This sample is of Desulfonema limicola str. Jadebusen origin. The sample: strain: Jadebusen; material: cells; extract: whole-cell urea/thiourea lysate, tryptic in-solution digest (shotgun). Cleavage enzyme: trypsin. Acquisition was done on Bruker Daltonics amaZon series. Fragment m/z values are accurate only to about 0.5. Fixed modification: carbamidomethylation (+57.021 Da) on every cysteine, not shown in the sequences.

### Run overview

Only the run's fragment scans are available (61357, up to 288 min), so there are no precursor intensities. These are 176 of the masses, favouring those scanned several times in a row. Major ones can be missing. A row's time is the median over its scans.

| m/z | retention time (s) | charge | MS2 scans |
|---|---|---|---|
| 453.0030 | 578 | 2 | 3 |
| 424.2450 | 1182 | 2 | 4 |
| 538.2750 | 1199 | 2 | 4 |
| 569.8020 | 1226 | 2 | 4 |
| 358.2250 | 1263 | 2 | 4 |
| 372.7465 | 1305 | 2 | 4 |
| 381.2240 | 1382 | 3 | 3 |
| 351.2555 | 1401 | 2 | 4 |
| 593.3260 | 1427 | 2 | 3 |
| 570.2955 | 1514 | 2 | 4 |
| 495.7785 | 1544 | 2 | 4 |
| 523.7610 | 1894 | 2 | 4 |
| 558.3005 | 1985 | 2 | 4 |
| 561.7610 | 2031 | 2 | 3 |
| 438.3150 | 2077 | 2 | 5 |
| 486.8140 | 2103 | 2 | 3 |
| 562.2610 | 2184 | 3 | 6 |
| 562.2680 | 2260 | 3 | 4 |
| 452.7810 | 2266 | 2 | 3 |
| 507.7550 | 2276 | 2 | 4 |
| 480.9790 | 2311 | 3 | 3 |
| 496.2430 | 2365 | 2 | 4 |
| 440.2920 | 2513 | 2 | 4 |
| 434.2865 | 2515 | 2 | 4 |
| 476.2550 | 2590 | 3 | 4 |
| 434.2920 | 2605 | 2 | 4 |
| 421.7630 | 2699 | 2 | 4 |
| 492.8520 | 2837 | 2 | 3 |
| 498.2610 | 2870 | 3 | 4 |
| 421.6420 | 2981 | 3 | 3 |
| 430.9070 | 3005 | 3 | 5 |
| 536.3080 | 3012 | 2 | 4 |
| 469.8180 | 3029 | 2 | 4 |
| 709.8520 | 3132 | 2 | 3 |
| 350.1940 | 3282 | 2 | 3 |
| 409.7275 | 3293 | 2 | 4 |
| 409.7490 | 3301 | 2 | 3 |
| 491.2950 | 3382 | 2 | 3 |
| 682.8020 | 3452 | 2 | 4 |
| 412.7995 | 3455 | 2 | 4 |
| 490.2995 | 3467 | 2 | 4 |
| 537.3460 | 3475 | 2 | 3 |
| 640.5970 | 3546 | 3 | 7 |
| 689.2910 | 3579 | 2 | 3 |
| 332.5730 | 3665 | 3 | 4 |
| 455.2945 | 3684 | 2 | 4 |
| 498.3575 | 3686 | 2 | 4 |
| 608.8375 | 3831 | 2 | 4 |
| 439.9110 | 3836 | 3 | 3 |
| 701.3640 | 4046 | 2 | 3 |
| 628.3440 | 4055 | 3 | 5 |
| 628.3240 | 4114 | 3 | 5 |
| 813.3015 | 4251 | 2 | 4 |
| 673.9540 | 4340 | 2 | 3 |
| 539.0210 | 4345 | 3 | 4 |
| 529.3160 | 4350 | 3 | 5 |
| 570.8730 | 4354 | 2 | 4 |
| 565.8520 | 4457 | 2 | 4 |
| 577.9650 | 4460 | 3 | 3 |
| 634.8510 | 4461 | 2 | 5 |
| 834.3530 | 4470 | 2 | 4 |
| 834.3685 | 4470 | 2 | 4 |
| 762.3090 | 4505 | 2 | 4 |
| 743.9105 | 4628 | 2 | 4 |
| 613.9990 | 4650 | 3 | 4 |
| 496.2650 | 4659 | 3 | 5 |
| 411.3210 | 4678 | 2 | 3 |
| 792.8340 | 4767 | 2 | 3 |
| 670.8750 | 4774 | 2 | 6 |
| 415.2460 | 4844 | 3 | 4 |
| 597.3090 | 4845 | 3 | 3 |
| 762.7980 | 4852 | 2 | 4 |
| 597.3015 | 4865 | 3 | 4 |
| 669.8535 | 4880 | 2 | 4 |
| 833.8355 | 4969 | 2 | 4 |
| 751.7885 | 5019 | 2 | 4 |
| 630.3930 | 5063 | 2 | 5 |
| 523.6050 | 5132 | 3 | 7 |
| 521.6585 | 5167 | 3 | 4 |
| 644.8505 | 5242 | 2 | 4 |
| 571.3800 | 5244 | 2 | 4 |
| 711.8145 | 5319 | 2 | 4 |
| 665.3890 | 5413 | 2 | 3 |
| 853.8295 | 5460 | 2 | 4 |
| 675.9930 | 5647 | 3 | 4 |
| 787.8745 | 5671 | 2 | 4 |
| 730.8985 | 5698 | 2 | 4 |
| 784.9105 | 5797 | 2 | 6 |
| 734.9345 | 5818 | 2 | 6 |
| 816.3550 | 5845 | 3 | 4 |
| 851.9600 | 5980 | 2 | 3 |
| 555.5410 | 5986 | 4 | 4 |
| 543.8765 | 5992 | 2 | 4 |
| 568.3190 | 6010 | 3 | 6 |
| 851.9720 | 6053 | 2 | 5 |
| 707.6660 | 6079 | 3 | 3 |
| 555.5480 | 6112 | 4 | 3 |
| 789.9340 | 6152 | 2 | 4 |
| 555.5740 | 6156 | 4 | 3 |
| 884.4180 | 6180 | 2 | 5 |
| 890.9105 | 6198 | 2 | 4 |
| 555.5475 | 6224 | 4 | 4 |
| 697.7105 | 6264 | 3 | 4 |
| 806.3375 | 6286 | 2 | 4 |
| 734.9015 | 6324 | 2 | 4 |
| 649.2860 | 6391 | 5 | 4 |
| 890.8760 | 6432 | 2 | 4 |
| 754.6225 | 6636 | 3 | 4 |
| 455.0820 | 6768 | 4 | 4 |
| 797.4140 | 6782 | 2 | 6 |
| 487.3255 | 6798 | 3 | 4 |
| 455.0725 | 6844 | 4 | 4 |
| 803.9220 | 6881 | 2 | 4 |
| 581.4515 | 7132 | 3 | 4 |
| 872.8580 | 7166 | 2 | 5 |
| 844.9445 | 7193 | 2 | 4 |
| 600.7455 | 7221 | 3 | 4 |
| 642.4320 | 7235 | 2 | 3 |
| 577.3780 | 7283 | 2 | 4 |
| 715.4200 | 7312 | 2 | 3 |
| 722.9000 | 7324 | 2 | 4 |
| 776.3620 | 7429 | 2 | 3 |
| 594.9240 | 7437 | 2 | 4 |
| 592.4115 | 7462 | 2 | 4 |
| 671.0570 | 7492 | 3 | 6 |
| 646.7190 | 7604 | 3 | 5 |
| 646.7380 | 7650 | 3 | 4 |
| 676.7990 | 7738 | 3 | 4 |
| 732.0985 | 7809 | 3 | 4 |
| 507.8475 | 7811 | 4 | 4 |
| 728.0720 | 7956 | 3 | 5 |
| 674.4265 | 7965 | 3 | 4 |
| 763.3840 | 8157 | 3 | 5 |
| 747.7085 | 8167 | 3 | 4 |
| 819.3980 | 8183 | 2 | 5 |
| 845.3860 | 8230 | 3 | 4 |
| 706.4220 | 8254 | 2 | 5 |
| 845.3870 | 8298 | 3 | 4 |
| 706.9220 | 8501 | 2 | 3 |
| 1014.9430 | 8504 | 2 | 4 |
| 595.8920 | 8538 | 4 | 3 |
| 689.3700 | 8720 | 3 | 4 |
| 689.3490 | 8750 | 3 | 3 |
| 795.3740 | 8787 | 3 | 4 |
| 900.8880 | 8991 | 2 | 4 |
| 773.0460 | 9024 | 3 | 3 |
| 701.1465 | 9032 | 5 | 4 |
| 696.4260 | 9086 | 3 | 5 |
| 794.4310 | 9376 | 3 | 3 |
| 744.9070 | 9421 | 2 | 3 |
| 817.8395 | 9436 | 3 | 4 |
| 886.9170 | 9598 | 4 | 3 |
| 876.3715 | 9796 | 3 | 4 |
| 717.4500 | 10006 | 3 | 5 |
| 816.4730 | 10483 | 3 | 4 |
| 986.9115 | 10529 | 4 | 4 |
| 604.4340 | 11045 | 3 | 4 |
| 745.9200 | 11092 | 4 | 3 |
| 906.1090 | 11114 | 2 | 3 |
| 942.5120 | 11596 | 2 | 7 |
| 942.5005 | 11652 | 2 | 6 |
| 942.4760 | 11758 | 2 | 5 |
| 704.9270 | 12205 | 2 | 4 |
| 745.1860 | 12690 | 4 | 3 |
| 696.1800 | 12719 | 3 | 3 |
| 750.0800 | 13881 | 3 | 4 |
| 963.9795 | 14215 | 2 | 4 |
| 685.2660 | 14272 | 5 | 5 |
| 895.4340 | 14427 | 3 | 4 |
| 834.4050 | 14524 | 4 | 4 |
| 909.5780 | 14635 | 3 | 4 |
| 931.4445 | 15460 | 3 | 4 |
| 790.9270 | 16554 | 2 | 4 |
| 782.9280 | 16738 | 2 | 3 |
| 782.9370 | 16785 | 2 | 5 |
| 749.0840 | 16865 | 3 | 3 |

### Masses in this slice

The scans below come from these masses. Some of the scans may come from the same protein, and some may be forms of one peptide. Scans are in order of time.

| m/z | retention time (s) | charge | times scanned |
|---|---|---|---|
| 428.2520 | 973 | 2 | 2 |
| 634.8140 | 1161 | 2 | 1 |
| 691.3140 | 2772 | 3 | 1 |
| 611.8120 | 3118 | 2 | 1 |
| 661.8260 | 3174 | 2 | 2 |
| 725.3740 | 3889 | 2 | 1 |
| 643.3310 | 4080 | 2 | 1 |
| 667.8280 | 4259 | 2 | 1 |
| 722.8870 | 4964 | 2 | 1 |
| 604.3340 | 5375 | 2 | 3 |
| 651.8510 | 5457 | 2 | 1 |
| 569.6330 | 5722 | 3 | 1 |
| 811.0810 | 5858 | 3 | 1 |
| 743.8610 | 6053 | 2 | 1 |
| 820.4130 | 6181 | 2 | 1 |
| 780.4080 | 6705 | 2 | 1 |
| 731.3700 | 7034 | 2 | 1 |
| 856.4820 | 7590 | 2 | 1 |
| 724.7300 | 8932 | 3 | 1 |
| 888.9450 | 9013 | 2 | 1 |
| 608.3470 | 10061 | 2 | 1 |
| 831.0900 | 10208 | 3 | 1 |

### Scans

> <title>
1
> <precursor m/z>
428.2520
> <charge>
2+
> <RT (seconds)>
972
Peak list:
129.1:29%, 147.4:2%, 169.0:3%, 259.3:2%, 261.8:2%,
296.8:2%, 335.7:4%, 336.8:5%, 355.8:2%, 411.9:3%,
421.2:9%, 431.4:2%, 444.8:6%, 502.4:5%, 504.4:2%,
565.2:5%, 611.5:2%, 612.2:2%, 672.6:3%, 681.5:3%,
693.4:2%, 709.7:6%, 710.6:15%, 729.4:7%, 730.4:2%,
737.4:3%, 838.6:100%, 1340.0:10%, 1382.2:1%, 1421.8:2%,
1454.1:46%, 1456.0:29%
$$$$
Fragment ions: no assignments
Likeliest peptide: not identified

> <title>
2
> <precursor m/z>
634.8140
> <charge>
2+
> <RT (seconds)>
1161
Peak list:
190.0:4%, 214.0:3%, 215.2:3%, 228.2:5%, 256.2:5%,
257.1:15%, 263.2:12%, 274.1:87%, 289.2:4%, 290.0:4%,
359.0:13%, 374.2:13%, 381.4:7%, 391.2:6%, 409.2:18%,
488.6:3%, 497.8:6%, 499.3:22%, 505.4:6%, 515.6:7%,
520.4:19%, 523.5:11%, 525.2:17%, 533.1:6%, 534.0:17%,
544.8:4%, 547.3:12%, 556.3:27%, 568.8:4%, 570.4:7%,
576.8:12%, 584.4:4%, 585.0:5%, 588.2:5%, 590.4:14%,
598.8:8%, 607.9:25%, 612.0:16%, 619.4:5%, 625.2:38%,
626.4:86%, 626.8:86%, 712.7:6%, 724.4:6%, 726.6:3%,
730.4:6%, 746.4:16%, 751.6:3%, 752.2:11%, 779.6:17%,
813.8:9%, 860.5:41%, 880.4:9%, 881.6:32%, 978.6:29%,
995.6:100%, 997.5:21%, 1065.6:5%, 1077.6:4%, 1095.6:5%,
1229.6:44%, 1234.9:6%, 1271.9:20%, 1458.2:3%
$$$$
Fragment ions: 274.1: y2 +VR | 746.4: y6 | 860.5: y7 +N | 997.5: y8 +H | 499.3: y8^2 | 584.4: y10^2 +GL | 409.2: b4 | 523.5: b5 +N | 751.6: b7 +NN | 880.4: b8 +E | 995.6: b9 +D | 256.2: y2-18 | 257.1: y2-17 | 391.2: b4-18 | 505.4: b5-18 | 619.4: b6-18 | 978.6: b9-17 | 1077.6: b10-17 | 381.4: a4
Likeliest peptide: TGLHNNNEDVR, high, 99%
From: SH3-like and AMIN domains-containing (dnl_08290, A0A975B4F1)

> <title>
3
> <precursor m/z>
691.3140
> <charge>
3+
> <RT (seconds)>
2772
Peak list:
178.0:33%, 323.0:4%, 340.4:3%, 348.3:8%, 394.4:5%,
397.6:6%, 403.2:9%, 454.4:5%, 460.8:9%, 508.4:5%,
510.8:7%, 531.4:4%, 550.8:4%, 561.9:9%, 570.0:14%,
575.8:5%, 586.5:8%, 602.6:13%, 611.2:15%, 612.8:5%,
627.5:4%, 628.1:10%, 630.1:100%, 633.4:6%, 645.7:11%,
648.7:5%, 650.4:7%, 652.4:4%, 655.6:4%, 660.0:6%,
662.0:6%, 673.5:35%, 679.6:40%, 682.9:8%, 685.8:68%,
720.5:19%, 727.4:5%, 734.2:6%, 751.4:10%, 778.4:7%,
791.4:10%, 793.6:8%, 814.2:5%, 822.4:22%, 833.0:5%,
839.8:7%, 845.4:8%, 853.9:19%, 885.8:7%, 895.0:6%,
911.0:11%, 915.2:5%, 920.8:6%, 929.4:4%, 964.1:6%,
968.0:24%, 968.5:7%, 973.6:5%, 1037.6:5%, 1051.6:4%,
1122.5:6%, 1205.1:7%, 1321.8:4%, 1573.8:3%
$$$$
Fragment ions: 633.4: y5 | 460.8: y8^2 +SLS | 1122.5: y10 +SD | 561.9: y10^2 | 1321.8: y12 +AQ | 853.9: y16^2 | 570.0: y16^3 | 911.0: y17^2 +N | 968.0: y18^2 +N | 645.7: y18^3 | 751.4: b7 | 822.4: b8 +A | 1037.6: b10 +QS | 895.0: b17^2 | 348.3: b3-18 | 611.2: b12-18^2 | 720.5: y6 or b14^2
Likeliest peptide: HNNPCGAAQSDSLSDAYHK, high, 99%
From: Bifunctional purine biosynthesis protein (purH, A0A975B8E9)

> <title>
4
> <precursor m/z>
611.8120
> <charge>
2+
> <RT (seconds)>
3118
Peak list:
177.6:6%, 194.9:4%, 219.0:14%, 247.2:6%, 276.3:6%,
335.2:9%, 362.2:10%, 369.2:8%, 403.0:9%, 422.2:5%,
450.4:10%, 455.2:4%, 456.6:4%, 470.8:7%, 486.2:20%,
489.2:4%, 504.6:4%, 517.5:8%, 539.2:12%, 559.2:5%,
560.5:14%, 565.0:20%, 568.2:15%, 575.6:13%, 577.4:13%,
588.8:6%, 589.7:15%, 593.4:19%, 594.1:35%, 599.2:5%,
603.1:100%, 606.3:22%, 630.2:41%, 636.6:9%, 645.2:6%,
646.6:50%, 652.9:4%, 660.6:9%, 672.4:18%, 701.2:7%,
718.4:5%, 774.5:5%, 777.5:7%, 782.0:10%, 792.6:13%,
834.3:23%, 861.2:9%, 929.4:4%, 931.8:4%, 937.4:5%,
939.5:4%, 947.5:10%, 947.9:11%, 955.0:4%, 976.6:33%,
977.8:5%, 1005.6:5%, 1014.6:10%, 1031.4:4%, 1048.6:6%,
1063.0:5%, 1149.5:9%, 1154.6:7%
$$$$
Fragment ions: 276.3: y2 +TR | 517.5: y4 +QL | 646.6: y5 +E | 774.5: y6 +Q | 976.6: y8 +DS | 247.2: b2 +FV | 362.2: b3 +D | 577.4: b5 +SQ | 834.3: b7 +EQ | 947.5: b8 +L | 1048.6: b9 +T | 559.2: b5-18 | 929.4: b8-18 | 1031.4: b9-17 | 603.1: prec-18^2
Likeliest peptide: FVDSQEQLTR, high, 99%
From: Uncharacterized protein (dnl_38090, A0A975B9X1)

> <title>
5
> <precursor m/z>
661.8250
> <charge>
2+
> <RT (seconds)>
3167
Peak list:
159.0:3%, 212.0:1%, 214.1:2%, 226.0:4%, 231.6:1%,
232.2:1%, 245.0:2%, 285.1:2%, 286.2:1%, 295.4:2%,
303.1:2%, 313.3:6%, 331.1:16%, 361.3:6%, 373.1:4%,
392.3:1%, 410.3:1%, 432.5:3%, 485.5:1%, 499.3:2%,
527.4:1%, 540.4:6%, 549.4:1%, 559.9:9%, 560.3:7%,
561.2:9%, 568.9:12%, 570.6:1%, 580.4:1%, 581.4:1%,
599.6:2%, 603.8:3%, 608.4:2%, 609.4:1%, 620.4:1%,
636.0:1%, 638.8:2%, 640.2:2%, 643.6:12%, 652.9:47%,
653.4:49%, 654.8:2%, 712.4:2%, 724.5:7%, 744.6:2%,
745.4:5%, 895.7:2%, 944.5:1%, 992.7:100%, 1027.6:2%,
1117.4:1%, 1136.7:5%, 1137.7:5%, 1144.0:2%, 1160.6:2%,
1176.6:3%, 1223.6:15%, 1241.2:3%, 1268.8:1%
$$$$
Fragment ions: 361.3: y3 +TIK | 432.5: y4 +A | 561.2: y5 +E | 724.5: y6 +Y | 992.7: y9 +PGN | 540.4: y10^2 +S | 1136.7: y11 +G | 568.9: y11^2 | 1223.6: y12 +S | 331.1: b4 | 599.6: b7 +PGN | 1176.6: b12 | 559.9: y11-18^2 | 226.0: b3-18 | 313.3: b4-18 | 745.4: b8-17 | 159.0: a2 | 652.9: prec-18^2 | 1137.7: y11+i
Likeliest peptide: VSGSPGNYEATIK, high, 99%
From: Quinone interacting membrane bound oxidoreductase, subunit A (qmoA, A0A975GFN5)

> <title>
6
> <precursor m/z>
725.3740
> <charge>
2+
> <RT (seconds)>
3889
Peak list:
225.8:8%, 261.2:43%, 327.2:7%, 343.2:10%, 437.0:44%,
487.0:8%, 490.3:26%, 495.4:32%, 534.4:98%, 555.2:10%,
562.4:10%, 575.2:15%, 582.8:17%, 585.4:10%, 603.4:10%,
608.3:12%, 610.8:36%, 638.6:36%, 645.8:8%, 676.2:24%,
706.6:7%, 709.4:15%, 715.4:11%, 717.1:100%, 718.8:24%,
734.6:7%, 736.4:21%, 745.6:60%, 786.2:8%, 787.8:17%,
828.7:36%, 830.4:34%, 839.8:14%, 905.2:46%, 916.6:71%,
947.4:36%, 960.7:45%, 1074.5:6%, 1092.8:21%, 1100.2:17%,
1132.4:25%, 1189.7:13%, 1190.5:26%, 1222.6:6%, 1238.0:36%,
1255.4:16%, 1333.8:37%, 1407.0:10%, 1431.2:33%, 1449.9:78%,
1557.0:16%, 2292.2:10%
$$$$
Fragment ions: 261.2: y2 +NK | 490.3: y4 +ND | 603.4: y5 +L | 916.6: y8 +TVI | 534.4: b4 | 734.6: b6 +TV | 960.7: b8 +IL | 1074.5: b9 +N | 1189.7: b10 +D | 585.4: y5-18 | 830.4: b7-17 | 706.6: a6
Likeliest peptide: FRDDTVILNDNK, high, 99%
From: Branched-chain-amino-acid aminotransferase (ilvE2, A0A975GKB3)

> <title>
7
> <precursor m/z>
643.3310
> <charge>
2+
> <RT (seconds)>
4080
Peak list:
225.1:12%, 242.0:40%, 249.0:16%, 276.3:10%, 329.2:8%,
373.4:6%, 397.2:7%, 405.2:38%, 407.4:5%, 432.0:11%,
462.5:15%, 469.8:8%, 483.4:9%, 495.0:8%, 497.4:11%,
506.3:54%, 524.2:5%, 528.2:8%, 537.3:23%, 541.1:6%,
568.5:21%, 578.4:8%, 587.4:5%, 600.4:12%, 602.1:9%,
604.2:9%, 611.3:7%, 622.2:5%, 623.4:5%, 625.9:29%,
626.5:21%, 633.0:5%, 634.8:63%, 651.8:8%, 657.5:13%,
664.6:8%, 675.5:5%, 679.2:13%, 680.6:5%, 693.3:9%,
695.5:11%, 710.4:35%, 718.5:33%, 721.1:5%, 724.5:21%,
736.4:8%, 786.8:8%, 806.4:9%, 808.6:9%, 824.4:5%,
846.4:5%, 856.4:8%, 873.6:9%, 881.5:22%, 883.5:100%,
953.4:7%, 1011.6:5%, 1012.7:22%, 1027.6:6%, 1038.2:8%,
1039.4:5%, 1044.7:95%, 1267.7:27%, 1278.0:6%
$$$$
Fragment ions: 462.5: y4 | 718.5: y7 +AGQ | 881.5: y8 +Y | 1044.7: y9 +Y | 242.0: b2 +LQ | 405.2: b3 +Y | 568.5: b4 +Y | 824.4: b7 +AGQ | 1027.6: y9-17 | 225.1: b2-17 | 806.4: b7-18 | 611.3: a5
Likeliest peptide: LQYYAGQTLTK, medium, 75%; or another sequence or form, very low, 25%
From: C4-TRAP dicarboxylate transporter periplasmatic binding protein (dctP1, A0A975B767), if the peptide is right

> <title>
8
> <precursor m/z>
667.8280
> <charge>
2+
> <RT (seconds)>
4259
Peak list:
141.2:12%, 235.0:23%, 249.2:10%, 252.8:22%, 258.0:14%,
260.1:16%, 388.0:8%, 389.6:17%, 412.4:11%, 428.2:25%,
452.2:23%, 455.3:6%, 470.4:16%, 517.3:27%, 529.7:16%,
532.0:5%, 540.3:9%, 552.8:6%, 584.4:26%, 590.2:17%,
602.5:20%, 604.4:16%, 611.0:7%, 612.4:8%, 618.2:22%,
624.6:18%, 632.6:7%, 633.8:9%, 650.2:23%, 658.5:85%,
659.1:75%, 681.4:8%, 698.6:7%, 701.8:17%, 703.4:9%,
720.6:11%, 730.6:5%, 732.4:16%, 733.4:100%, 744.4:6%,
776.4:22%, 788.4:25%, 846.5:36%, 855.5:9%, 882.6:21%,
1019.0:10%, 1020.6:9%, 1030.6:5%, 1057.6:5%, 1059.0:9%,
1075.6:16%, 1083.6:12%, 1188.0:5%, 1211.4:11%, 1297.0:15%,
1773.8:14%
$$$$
Fragment ions: 517.3: y4 | 733.4: y6 +TD | 846.5: y7 +I | 1075.6: y10 +GTA | 618.2: y11^2 +C | 260.1: b2 +VC | 602.5: b6 | 703.4: b7 +T | 1057.6: y10-18 | 584.4: b6-18 | 658.5: prec-18^2
Likeliest peptide: VCGTAITDELQK, high, 99%
From: Methylenetetrahydrofolate reductase (metF, A0A975GJ03)

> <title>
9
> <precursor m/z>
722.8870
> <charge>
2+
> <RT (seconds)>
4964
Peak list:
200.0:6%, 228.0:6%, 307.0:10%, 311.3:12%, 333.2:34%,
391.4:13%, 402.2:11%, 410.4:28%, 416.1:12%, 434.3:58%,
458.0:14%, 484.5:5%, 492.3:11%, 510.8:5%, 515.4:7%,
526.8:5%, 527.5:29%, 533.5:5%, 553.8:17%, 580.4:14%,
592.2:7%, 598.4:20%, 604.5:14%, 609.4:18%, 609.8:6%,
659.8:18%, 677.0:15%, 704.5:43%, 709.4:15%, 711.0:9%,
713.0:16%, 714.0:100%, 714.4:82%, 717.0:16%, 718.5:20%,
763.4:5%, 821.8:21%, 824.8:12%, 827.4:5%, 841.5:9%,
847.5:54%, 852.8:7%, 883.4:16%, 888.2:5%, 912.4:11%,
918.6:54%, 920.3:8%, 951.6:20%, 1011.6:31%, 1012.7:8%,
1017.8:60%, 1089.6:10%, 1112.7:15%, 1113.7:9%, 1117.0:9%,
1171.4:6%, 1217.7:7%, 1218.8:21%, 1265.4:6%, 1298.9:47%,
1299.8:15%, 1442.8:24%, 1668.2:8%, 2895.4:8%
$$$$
Fragment ions: 333.2: y3 +GEK | 434.3: y4 +T | 533.5: y5 +V | 604.5: y6 +A | 718.5: y7 +N | 847.5: y8 +E | 918.6: y9 +A | 1017.8: y10 +V | 1217.7: y12 +TV | 609.4: y12^2 | 228.0: b2 +NI | 527.5: b5 +TVV | 598.4: b6 +A | 841.5: b8 +EN | 912.4: b9 +A | 1011.6: b10 +V | 1112.7: b11 +T | 1298.9: b13 +GE | 515.4: y5-18 | 311.3: b3-18 | 410.4: b4-18 | 580.4: b6-18 | 709.4: b7-18 | 200.0: a2 | 714.0: prec-18^2 | 1012.7: b10+i | 1113.7: b11+i | 1299.8: b13+i
Likeliest peptide: NITVVAENAVTGEK, high, 99%
From: Quinone interacting membrane bound oxidoreductase, subunit A (qmoA, A0A975GFN5)

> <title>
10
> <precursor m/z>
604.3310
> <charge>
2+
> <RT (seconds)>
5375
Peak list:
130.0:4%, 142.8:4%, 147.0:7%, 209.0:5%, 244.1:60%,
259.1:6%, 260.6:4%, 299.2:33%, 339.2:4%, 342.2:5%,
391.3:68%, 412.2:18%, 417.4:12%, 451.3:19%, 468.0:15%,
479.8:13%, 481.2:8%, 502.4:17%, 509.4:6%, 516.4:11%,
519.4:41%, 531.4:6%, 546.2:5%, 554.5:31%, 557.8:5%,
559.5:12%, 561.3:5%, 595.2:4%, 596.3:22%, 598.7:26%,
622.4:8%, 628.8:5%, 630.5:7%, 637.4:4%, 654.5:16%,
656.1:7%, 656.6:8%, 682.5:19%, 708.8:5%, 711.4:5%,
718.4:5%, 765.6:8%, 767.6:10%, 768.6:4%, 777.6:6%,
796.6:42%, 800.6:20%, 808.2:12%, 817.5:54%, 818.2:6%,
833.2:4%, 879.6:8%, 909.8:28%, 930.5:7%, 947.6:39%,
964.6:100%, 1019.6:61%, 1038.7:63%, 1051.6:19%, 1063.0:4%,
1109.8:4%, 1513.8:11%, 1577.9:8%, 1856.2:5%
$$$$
Fragment ions: 147.0: y1 +K | 244.1: y2 +P | 391.3: y3 +F | 554.5: y4 +Y | 682.5: y5 +Q | 796.6: y6 +N | 909.8: y7 +L | 519.4: y8^2 +Q | 299.2: b3 +VAQ | 412.2: b4 +L | 654.5: b6 +NQ | 817.5: b7 +Y | 964.6: b8 +F | 509.4: b5-17 | 637.4: b6-17 | 800.6: b7-17 | 947.6: b8-17 | 596.3: prec-17^2
Likeliest peptide: VAQLNQYFPK, high, 99%
From: Quinone interacting membrane bound oxidoreductase, subunit A (qmoA, A0A975GFN5)

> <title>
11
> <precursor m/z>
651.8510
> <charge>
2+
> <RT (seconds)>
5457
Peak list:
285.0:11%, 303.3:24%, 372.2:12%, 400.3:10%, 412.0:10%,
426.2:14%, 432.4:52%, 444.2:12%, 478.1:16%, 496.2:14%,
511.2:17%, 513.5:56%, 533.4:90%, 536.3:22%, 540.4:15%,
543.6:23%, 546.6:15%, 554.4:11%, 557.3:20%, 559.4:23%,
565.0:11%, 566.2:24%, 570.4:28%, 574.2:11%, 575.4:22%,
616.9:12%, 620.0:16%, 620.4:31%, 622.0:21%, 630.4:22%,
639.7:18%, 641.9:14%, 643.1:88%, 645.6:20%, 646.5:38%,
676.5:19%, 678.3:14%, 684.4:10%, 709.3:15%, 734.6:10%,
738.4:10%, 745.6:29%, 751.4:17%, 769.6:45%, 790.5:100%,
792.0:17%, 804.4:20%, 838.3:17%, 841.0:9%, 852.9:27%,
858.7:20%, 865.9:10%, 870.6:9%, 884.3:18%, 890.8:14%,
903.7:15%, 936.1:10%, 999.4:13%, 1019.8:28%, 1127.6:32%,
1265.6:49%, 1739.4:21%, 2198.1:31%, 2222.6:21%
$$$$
Fragment ions: 432.4: y3 +EQR | 533.4: y4 +T | 646.5: y5 +I | 745.6: y6 +V | 858.7: y7 +L | 543.6: y9^2 +NI | 444.2: b4 | 557.3: b5 +L | 769.6: b7 +VI | 870.6: b8 +T | 1127.6: b10 +EQ | 426.2: b4-18 | 540.4: b5-17 | 303.3: y2 or a3
Likeliest peptide: SENILVITEQR isolated at M+1, high, 99%
From: Electron transfer flavoprotein subunit alpha (etfA3, A0A975GJN2)

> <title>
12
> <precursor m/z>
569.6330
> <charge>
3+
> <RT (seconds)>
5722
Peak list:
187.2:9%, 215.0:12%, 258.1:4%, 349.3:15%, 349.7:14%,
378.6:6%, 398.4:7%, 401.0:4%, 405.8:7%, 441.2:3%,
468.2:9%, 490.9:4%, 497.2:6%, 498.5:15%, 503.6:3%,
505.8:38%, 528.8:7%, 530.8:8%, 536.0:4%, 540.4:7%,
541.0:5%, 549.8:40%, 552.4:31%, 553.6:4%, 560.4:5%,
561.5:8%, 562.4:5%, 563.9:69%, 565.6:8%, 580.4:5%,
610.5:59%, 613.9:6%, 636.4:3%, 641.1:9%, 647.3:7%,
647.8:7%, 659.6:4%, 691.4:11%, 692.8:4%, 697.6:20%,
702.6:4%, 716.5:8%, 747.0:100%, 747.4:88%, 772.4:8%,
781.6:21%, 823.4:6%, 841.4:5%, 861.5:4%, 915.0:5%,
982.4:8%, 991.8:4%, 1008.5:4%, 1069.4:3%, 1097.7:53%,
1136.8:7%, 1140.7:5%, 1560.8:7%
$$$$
Fragment ions: 697.6: y7 | 349.3: y7^2 | 405.8: y8^2 +L | 505.8: b10^2 | 1560.8: b16 | 691.4: b7-18 | 610.5: y6 or b6 | 1097.7: b11 or y11 | 563.9: prec-18^3
Likeliest peptide: GACHPSVMGLSPVPAVK, fairly high, 90%
From: Acetyl-CoA acetyltransferase (thlA, A0A975BBB3)

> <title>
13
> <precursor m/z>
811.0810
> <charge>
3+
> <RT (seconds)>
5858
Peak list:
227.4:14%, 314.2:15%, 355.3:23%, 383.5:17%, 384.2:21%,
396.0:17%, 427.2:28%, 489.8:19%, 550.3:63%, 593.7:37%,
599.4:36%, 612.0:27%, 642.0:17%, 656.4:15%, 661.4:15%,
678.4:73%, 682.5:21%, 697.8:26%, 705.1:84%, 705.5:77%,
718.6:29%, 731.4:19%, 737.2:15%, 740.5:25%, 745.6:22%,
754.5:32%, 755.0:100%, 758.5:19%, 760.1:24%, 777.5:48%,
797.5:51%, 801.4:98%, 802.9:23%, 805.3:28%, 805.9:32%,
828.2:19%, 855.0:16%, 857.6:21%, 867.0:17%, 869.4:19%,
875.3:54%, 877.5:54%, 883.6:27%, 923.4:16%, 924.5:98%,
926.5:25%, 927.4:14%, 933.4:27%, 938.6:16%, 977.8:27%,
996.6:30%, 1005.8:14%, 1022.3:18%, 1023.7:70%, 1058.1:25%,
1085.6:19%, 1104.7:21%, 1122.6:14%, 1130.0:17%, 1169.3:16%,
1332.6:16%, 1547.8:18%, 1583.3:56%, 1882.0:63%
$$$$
Fragment ions: 550.3: y5 | 678.4: y6 +Q | 777.5: y7 +V | 924.5: y8 +F | 1023.7: y9 +V | 1122.6: y10 +V | 718.6: y13^2 +PES | 875.3: y16^2 +DKA | 383.5: b3 +IIR | 682.5: b6 +PSD | 797.5: b7 +D | 996.6: b9 +KA | 612.0: b11^2 +PE | 705.1: b13^2 +SV | 828.2: b15^2 +VF | 877.5: b16^2 +V | 1882.0: b17 +Q | 1085.6: b20^2 +CAG | 355.3: a3 | 805.3: prec-18^3
Likeliest peptide: IIRPSDDKAPESVVFVQCAGSR, high, 99%
From: Quinone interacting membrane bound oxidoreductase, subunit A (qmoA, A0A975GFN5)

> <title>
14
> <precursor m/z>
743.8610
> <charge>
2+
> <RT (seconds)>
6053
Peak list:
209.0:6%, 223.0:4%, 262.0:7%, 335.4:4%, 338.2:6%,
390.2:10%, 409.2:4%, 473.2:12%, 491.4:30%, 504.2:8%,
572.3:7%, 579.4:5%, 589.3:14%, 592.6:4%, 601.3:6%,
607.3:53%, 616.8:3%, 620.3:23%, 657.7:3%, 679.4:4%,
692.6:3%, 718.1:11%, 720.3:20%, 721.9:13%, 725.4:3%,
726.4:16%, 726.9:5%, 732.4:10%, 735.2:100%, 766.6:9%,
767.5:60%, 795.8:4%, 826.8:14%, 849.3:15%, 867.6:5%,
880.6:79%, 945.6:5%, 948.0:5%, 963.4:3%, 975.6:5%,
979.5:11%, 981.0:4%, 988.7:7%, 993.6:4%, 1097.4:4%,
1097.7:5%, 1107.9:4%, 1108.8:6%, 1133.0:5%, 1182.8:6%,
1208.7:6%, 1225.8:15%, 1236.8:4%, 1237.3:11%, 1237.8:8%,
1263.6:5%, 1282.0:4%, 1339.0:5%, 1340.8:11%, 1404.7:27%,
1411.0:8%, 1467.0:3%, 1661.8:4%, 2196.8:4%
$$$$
Fragment ions: 390.2: y3 +QDK | 491.4: y4 +T | 620.3: y5 +E | 767.5: y6 +F | 880.6: y7 +I | 993.6: y8 +I | 1236.8: y10 +EN | 607.3: b5 | 720.3: b6 +I | 867.6: b7 +F | 1097.7: b9 +ET | 1225.8: b10 +Q | 1340.8: b11 +D | 473.2: y4-18 | 975.6: y8-18 | 589.3: b5-18 | 979.5: b8-17 | 1208.7: b10-17 | 579.4: a5 | 735.2: prec-18^2
Likeliest peptide: SYENIIFETQDK, high, 99%
From: Short-chain-enoyl-CoA hydratase (crt, A0A975GGP8)

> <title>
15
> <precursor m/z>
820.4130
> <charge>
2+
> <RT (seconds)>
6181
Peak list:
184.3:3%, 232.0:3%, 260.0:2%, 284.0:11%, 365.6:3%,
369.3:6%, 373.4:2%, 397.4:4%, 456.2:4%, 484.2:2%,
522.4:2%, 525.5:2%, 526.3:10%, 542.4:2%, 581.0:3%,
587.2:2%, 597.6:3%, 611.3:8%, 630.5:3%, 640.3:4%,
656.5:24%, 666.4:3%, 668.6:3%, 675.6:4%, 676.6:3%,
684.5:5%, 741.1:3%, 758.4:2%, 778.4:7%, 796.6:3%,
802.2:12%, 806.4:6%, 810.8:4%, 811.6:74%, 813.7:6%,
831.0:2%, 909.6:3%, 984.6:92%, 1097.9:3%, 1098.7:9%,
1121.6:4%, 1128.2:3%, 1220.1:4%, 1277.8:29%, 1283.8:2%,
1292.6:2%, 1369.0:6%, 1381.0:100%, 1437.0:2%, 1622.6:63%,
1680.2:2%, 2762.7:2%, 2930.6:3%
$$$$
Fragment ions: 630.5: y6 | 758.4: y7 +Q | 984.6: y9 +PE | 1097.9: y10 +I | 1283.8: y11 +W | 1381.0: y12 +P | 656.5: b5 | 525.5: b4-18 | 526.3: b4-17 | 811.6: prec-18^2
Likeliest peptide: QMPWIPEQGQQGIK, high, 99%
From: Uncharacterized protein (dnl_32710, A0A975GH63)

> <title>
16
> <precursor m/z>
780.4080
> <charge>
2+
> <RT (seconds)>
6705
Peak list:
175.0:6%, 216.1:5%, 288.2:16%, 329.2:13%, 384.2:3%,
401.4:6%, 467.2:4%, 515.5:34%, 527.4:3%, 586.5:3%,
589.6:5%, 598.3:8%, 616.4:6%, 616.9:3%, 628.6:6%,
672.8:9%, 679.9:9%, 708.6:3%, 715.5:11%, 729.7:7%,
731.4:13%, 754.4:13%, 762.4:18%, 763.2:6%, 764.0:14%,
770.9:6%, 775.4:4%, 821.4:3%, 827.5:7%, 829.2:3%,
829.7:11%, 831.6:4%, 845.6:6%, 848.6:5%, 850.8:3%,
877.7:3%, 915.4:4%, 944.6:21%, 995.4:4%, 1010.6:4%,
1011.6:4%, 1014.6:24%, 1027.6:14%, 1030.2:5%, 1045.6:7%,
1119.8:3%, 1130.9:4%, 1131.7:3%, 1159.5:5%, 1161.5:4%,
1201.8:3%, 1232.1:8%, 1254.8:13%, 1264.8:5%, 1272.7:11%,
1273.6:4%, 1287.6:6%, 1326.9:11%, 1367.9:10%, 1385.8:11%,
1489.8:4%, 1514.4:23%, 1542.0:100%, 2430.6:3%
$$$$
Fragment ions: 288.2: y2 +LR | 401.4: y3 +I | 515.5: y4 +N | 628.6: y5 +L | 715.5: y6 +S | 829.7: y7 +N | 944.6: y8 +D | 672.8: y12^2 | 216.1: b2 +TN | 329.2: b3 +L | 616.4: b6 +TDA | 731.4: b7 +D | 845.6: b8 +N | 1045.6: b10 +SL | 1159.5: b11 +N | 1272.7: b12 +I | 1385.8: b13 +L | 1326.9: y12-18 | 527.4: b5-18 | 598.3: b6-18 | 827.5: b8-18 | 915.4: b9-17 | 1027.6: b10-18 | 1254.8: b12-18 | 1273.6: b12+i
Likeliest peptide: TNLTDADNSLNILR, high, 99%
From: Bifunctional purine biosynthesis protein (purH, A0A975B8E9)

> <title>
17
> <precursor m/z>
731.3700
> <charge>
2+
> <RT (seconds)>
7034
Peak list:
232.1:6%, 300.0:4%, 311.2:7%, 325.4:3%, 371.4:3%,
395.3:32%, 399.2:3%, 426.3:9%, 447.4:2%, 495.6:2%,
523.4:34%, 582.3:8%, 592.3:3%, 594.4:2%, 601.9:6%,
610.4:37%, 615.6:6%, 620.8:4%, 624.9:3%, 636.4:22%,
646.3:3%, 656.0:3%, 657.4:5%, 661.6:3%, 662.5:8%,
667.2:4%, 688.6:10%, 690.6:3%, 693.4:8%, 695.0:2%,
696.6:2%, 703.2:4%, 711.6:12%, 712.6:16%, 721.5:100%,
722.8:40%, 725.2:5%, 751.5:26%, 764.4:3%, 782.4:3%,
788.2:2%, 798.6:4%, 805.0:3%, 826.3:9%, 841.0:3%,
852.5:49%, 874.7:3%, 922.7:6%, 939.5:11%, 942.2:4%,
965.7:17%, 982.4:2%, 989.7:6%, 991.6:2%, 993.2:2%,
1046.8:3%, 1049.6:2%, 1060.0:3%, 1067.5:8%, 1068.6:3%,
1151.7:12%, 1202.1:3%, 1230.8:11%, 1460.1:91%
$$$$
Fragment ions: 232.1: y2 +GR | 395.3: y3 +Y | 523.4: y4 +Q | 636.4: y5 +I | 751.5: y6 +D | 852.5: y7 +T | 965.7: y8 +L | 1151.7: y10 +DA | 311.2: b2 +FY | 426.3: b3 +D | 610.4: b5 +AL | 711.6: b6 +T | 826.3: b7 +D | 939.5: b8 +I | 1067.5: b9 +Q | 1230.8: b10 +Y | 592.3: b5-18 | 693.4: b6-18 | 1049.6: b9-18 | 582.3: a5 | 722.8: prec-18^2 | 1068.6: b9+i
Likeliest peptide: FYDALTDIQYGR, high, 99%
From: Branched-chain-amino-acid aminotransferase (ilvE2, A0A975GKB3)

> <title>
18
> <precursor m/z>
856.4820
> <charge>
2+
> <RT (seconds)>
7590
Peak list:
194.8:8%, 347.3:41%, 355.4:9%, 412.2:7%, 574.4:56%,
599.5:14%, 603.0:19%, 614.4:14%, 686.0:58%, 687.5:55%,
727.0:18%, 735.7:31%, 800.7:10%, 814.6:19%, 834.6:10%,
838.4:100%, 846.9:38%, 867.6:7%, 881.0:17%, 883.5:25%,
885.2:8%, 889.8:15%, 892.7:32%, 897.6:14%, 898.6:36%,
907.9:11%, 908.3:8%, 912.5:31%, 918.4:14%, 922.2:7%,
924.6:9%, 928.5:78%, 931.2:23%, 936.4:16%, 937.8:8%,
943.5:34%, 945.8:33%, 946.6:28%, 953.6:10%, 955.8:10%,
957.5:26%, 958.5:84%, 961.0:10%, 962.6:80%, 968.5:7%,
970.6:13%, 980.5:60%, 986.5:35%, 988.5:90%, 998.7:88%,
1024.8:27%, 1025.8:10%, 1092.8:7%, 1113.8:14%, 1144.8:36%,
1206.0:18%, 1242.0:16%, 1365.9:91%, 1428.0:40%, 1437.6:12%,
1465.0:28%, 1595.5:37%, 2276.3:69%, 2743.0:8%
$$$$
Fragment ions: 347.3: y3 +VTK | 574.4: y6 +GGI | 687.5: y7 +I | 800.7: y8 +L | 998.7: y10 +PT | 1113.8: y11 +D | 686.0: y13^2 +EQ | 735.7: y14^2 +V | 599.5: b5 | 912.5: b8 +DPT | 1365.9: b13 | 1465.0: b14 +V | 883.5: y9-18
Likeliest peptide: LEVEQDPTLIGGIVTK, high, 99%
From: ATP synthase subunit delta (atpH, A0A975GEX6)

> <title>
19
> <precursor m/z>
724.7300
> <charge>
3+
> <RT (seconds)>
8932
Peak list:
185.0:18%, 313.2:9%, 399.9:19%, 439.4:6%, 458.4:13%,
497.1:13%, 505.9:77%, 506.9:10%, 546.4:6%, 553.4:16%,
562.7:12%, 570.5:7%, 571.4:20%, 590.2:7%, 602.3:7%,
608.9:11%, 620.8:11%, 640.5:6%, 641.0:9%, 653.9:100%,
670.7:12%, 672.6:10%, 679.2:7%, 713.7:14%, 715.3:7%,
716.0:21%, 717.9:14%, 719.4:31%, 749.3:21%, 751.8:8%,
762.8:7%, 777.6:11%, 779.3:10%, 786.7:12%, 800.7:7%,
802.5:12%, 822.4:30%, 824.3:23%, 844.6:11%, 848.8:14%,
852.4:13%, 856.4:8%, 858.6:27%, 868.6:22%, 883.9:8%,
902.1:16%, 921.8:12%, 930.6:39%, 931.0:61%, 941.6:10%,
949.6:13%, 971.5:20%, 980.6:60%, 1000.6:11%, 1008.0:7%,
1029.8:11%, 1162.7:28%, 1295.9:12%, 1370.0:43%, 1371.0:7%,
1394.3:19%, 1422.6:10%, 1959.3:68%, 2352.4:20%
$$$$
Fragment ions: 458.4: y4 | 670.7: y6 +VI | 399.9: y7^2 +K | 505.9: y9^2 +PD | 1370.0: y12 +PFD | 902.1: y16^2 | 931.0: y17^2 +G | 1959.3: y18 +V | 653.9: y18^3 | 1029.8: y19^2 +V | 313.2: b3 +NVV | 1162.7: b11 | 751.8: b14^2 +PDK | 553.4: y5-18 | 921.8: y17-18^2 | 439.4: b5-18 | 570.5: b6-18 | 679.2: b13-18^2 | 571.4: y5 or b6-17 | 971.5: y18-18^2 or y18-17^2 | 1371.0: y12+i
Likeliest peptide: NVVGSMSKPFDPDKVIAVIR, high, 99%
From: Response regulator protein (rrf, A0A975BC81)

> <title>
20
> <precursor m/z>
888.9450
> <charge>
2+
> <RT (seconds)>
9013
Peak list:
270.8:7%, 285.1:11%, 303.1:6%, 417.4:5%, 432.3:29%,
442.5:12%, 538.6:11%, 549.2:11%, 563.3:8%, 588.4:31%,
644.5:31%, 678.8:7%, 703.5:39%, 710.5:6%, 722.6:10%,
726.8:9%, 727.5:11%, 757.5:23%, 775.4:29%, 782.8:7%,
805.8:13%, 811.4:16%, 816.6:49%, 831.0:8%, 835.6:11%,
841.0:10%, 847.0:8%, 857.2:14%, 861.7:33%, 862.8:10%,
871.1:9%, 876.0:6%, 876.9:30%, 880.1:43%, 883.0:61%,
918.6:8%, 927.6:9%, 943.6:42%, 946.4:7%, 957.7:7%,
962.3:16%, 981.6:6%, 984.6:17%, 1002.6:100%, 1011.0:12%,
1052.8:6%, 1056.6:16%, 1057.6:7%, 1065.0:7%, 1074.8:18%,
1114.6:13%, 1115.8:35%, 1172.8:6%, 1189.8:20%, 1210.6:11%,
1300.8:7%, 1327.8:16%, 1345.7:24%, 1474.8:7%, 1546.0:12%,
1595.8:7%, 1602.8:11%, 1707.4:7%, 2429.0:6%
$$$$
Fragment ions: 303.1: y2 +QR | 432.3: y3 +E | 588.4: y5 +GV | 703.5: y6 +D | 816.6: y7 +L | 1002.6: y8 +W | 1115.8: y9 +L | 722.6: y12^2 +TQV | 563.3: b5 | 775.4: b7 +VL | 1074.8: b9 +WL | 1189.8: b10 +D | 1345.7: b12 +GV | 1474.8: b13 +E | 1602.8: b14 +Q | 984.6: y8-18 | 417.4: b4-18 | 644.5: b6-18 | 757.5: b7-18 | 943.6: b8-18 | 1056.6: b9-18 | 1172.8: b10-17 | 1327.8: b12-18 | 880.1: prec-18^2
Likeliest peptide: EGFTQVLWLDGVEQR, high, 99%
From: Branched-chain-amino-acid aminotransferase (ilvE2, A0A975GKB3)

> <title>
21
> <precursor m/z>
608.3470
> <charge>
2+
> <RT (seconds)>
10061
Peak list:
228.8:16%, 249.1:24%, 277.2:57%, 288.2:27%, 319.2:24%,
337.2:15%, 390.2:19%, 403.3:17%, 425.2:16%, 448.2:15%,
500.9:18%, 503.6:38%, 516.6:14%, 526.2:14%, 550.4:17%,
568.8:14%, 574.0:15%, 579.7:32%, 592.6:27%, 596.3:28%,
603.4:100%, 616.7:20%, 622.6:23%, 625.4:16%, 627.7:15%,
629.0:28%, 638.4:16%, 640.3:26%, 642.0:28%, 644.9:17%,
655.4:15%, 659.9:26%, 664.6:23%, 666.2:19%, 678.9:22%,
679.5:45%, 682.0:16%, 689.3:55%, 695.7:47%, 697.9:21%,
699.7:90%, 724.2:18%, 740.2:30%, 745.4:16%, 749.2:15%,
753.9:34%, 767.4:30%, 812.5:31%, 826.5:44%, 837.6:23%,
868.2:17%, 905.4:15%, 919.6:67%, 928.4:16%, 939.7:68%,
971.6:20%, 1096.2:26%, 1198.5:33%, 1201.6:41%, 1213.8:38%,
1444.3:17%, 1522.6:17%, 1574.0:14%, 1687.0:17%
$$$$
Fragment ions: 288.2: y2 +LR | 403.3: y3 +D | 679.5: y5 +YI | 826.5: y6 +F | 939.7: y7 +I | 277.2: b2 +IY | 390.2: b3 +I | 928.4: b7 | 249.1: a2
Likeliest peptide: IYIFYIDLR, fairly high, 90%
From: Quinone interacting membrane bound oxidoreductase, subunit A (qmoA, A0A975GFN5)

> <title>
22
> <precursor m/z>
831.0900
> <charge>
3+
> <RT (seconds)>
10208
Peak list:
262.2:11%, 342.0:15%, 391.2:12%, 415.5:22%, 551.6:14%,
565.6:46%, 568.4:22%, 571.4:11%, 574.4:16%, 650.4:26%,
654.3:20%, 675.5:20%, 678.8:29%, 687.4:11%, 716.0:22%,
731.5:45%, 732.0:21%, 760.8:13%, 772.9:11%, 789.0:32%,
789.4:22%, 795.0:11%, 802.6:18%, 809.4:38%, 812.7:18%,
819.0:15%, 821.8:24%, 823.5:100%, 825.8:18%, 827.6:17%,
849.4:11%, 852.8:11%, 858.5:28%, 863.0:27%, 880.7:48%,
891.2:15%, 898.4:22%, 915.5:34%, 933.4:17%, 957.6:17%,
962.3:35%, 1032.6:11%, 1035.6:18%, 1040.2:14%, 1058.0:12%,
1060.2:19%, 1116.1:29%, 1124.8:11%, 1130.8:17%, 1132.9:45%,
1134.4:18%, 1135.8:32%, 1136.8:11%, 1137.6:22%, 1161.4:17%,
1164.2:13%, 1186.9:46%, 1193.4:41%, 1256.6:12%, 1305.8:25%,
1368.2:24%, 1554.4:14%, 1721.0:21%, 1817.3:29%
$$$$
Fragment ions: 262.2: y2 +DK | 574.4: y5 +QAL | 675.5: y6 +T | 1032.6: y9 +DEI | 565.6: y10^2 +P | 1186.9: y11 +G | 650.4: y12^2 +L | 760.8: y14^2 +YG | 789.0: y15^2 +G | 880.7: y17^2 +IA | 962.3: y18^2 +Y | 1132.9: y22^2 | 568.4: b6 | 731.5: b7 +Y | 915.5: b9 +IA | 1135.8: b11 +GY | 1305.8: b13 +GL | 852.8: b17^2 | 827.6: b8-17 | 1164.2: b23-18^2 | 1136.8: b11+i
Likeliest peptide: NLPTAAYIAGYGLGPDEITQALDK, high, 99%
From: Methylenetetrahydrofolate reductase (metF, A0A975GJ03)

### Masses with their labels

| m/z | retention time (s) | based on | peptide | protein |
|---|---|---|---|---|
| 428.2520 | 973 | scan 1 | unknown | - |
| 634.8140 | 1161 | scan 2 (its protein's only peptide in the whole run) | TGLHNNNEDVR | SH3-like and AMIN domains-containing (A0A975B4F1) (rests on one peptide) |
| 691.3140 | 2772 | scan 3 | HNNPCGAAQSDSLSDAYHK | purH |
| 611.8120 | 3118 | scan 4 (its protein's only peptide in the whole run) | FVDSQEQLTR | Uncharacterized protein (A0A975B9X1) (rests on one peptide) |
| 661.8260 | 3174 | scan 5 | VSGSPGNYEATIK | qmoA |
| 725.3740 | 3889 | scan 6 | FRDDTVILNDNK | ilvE2 |
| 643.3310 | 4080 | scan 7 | LQYYAGQTLTK (uncertain) | dctP1, if the peptide is right |
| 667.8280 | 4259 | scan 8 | VCGTAITDELQK | metF |
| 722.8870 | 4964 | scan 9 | NITVVAENAVTGEK | qmoA |
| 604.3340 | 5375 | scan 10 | VAQLNQYFPK | qmoA |
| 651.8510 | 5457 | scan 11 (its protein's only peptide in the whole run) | SENILVITEQR isolated at M+1 | etfA3 (rests on one peptide) |
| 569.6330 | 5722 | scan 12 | GACHPSVMGLSPVPAVK | thlA |
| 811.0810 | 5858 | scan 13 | IIRPSDDKAPESVVFVQCAGSR | qmoA |
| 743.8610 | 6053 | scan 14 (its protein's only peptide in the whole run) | SYENIIFETQDK | crt (rests on one peptide) |
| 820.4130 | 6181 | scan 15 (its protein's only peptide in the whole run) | QMPWIPEQGQQGIK | Uncharacterized protein (A0A975GH63) (rests on one peptide) |
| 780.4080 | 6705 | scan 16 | TNLTDADNSLNILR | purH |
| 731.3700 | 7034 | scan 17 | FYDALTDIQYGR | ilvE2 |
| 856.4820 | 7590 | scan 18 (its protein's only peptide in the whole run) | LEVEQDPTLIGGIVTK | atpH (rests on one peptide) |
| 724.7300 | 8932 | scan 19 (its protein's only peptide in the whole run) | NVVGSMSKPFDPDKVIAVIR | rrf (rests on one peptide) |
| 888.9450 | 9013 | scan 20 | EGFTQVLWLDGVEQR | ilvE2 |
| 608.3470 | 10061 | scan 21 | IYIFYIDLR | qmoA |
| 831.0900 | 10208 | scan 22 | NLPTAAYIAGYGLGPDEITQALDK | metF |

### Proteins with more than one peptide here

- Scans 3 and 16: 2 peptides of Bifunctional purine biosynthesis protein (purH, A0A975B8E9). These scans cover residues 100-113 and 126-144 of its 416 residues.
- Scans 5, 9, 10, 13 and 21: 5 peptides of Quinone interacting membrane bound oxidoreductase, subunit A (qmoA, A0A975GFN5). These scans cover residues 49-58, 90-102, 237-258, 290-298 and 335-348 of its 425 residues.
- Scans 6, 17 and 20: 3 peptides of Branched-chain-amino-acid aminotransferase (ilvE2, A0A975GKB3). These scans cover residues 213-227, 313-324 and 332-343 of its 354 residues.
- Scans 8 and 22: 2 peptides of Methylenetetrahydrofolate reductase (metF, A0A975GJ03). These scans cover residues 72-95 and 221-232 of its 292 residues.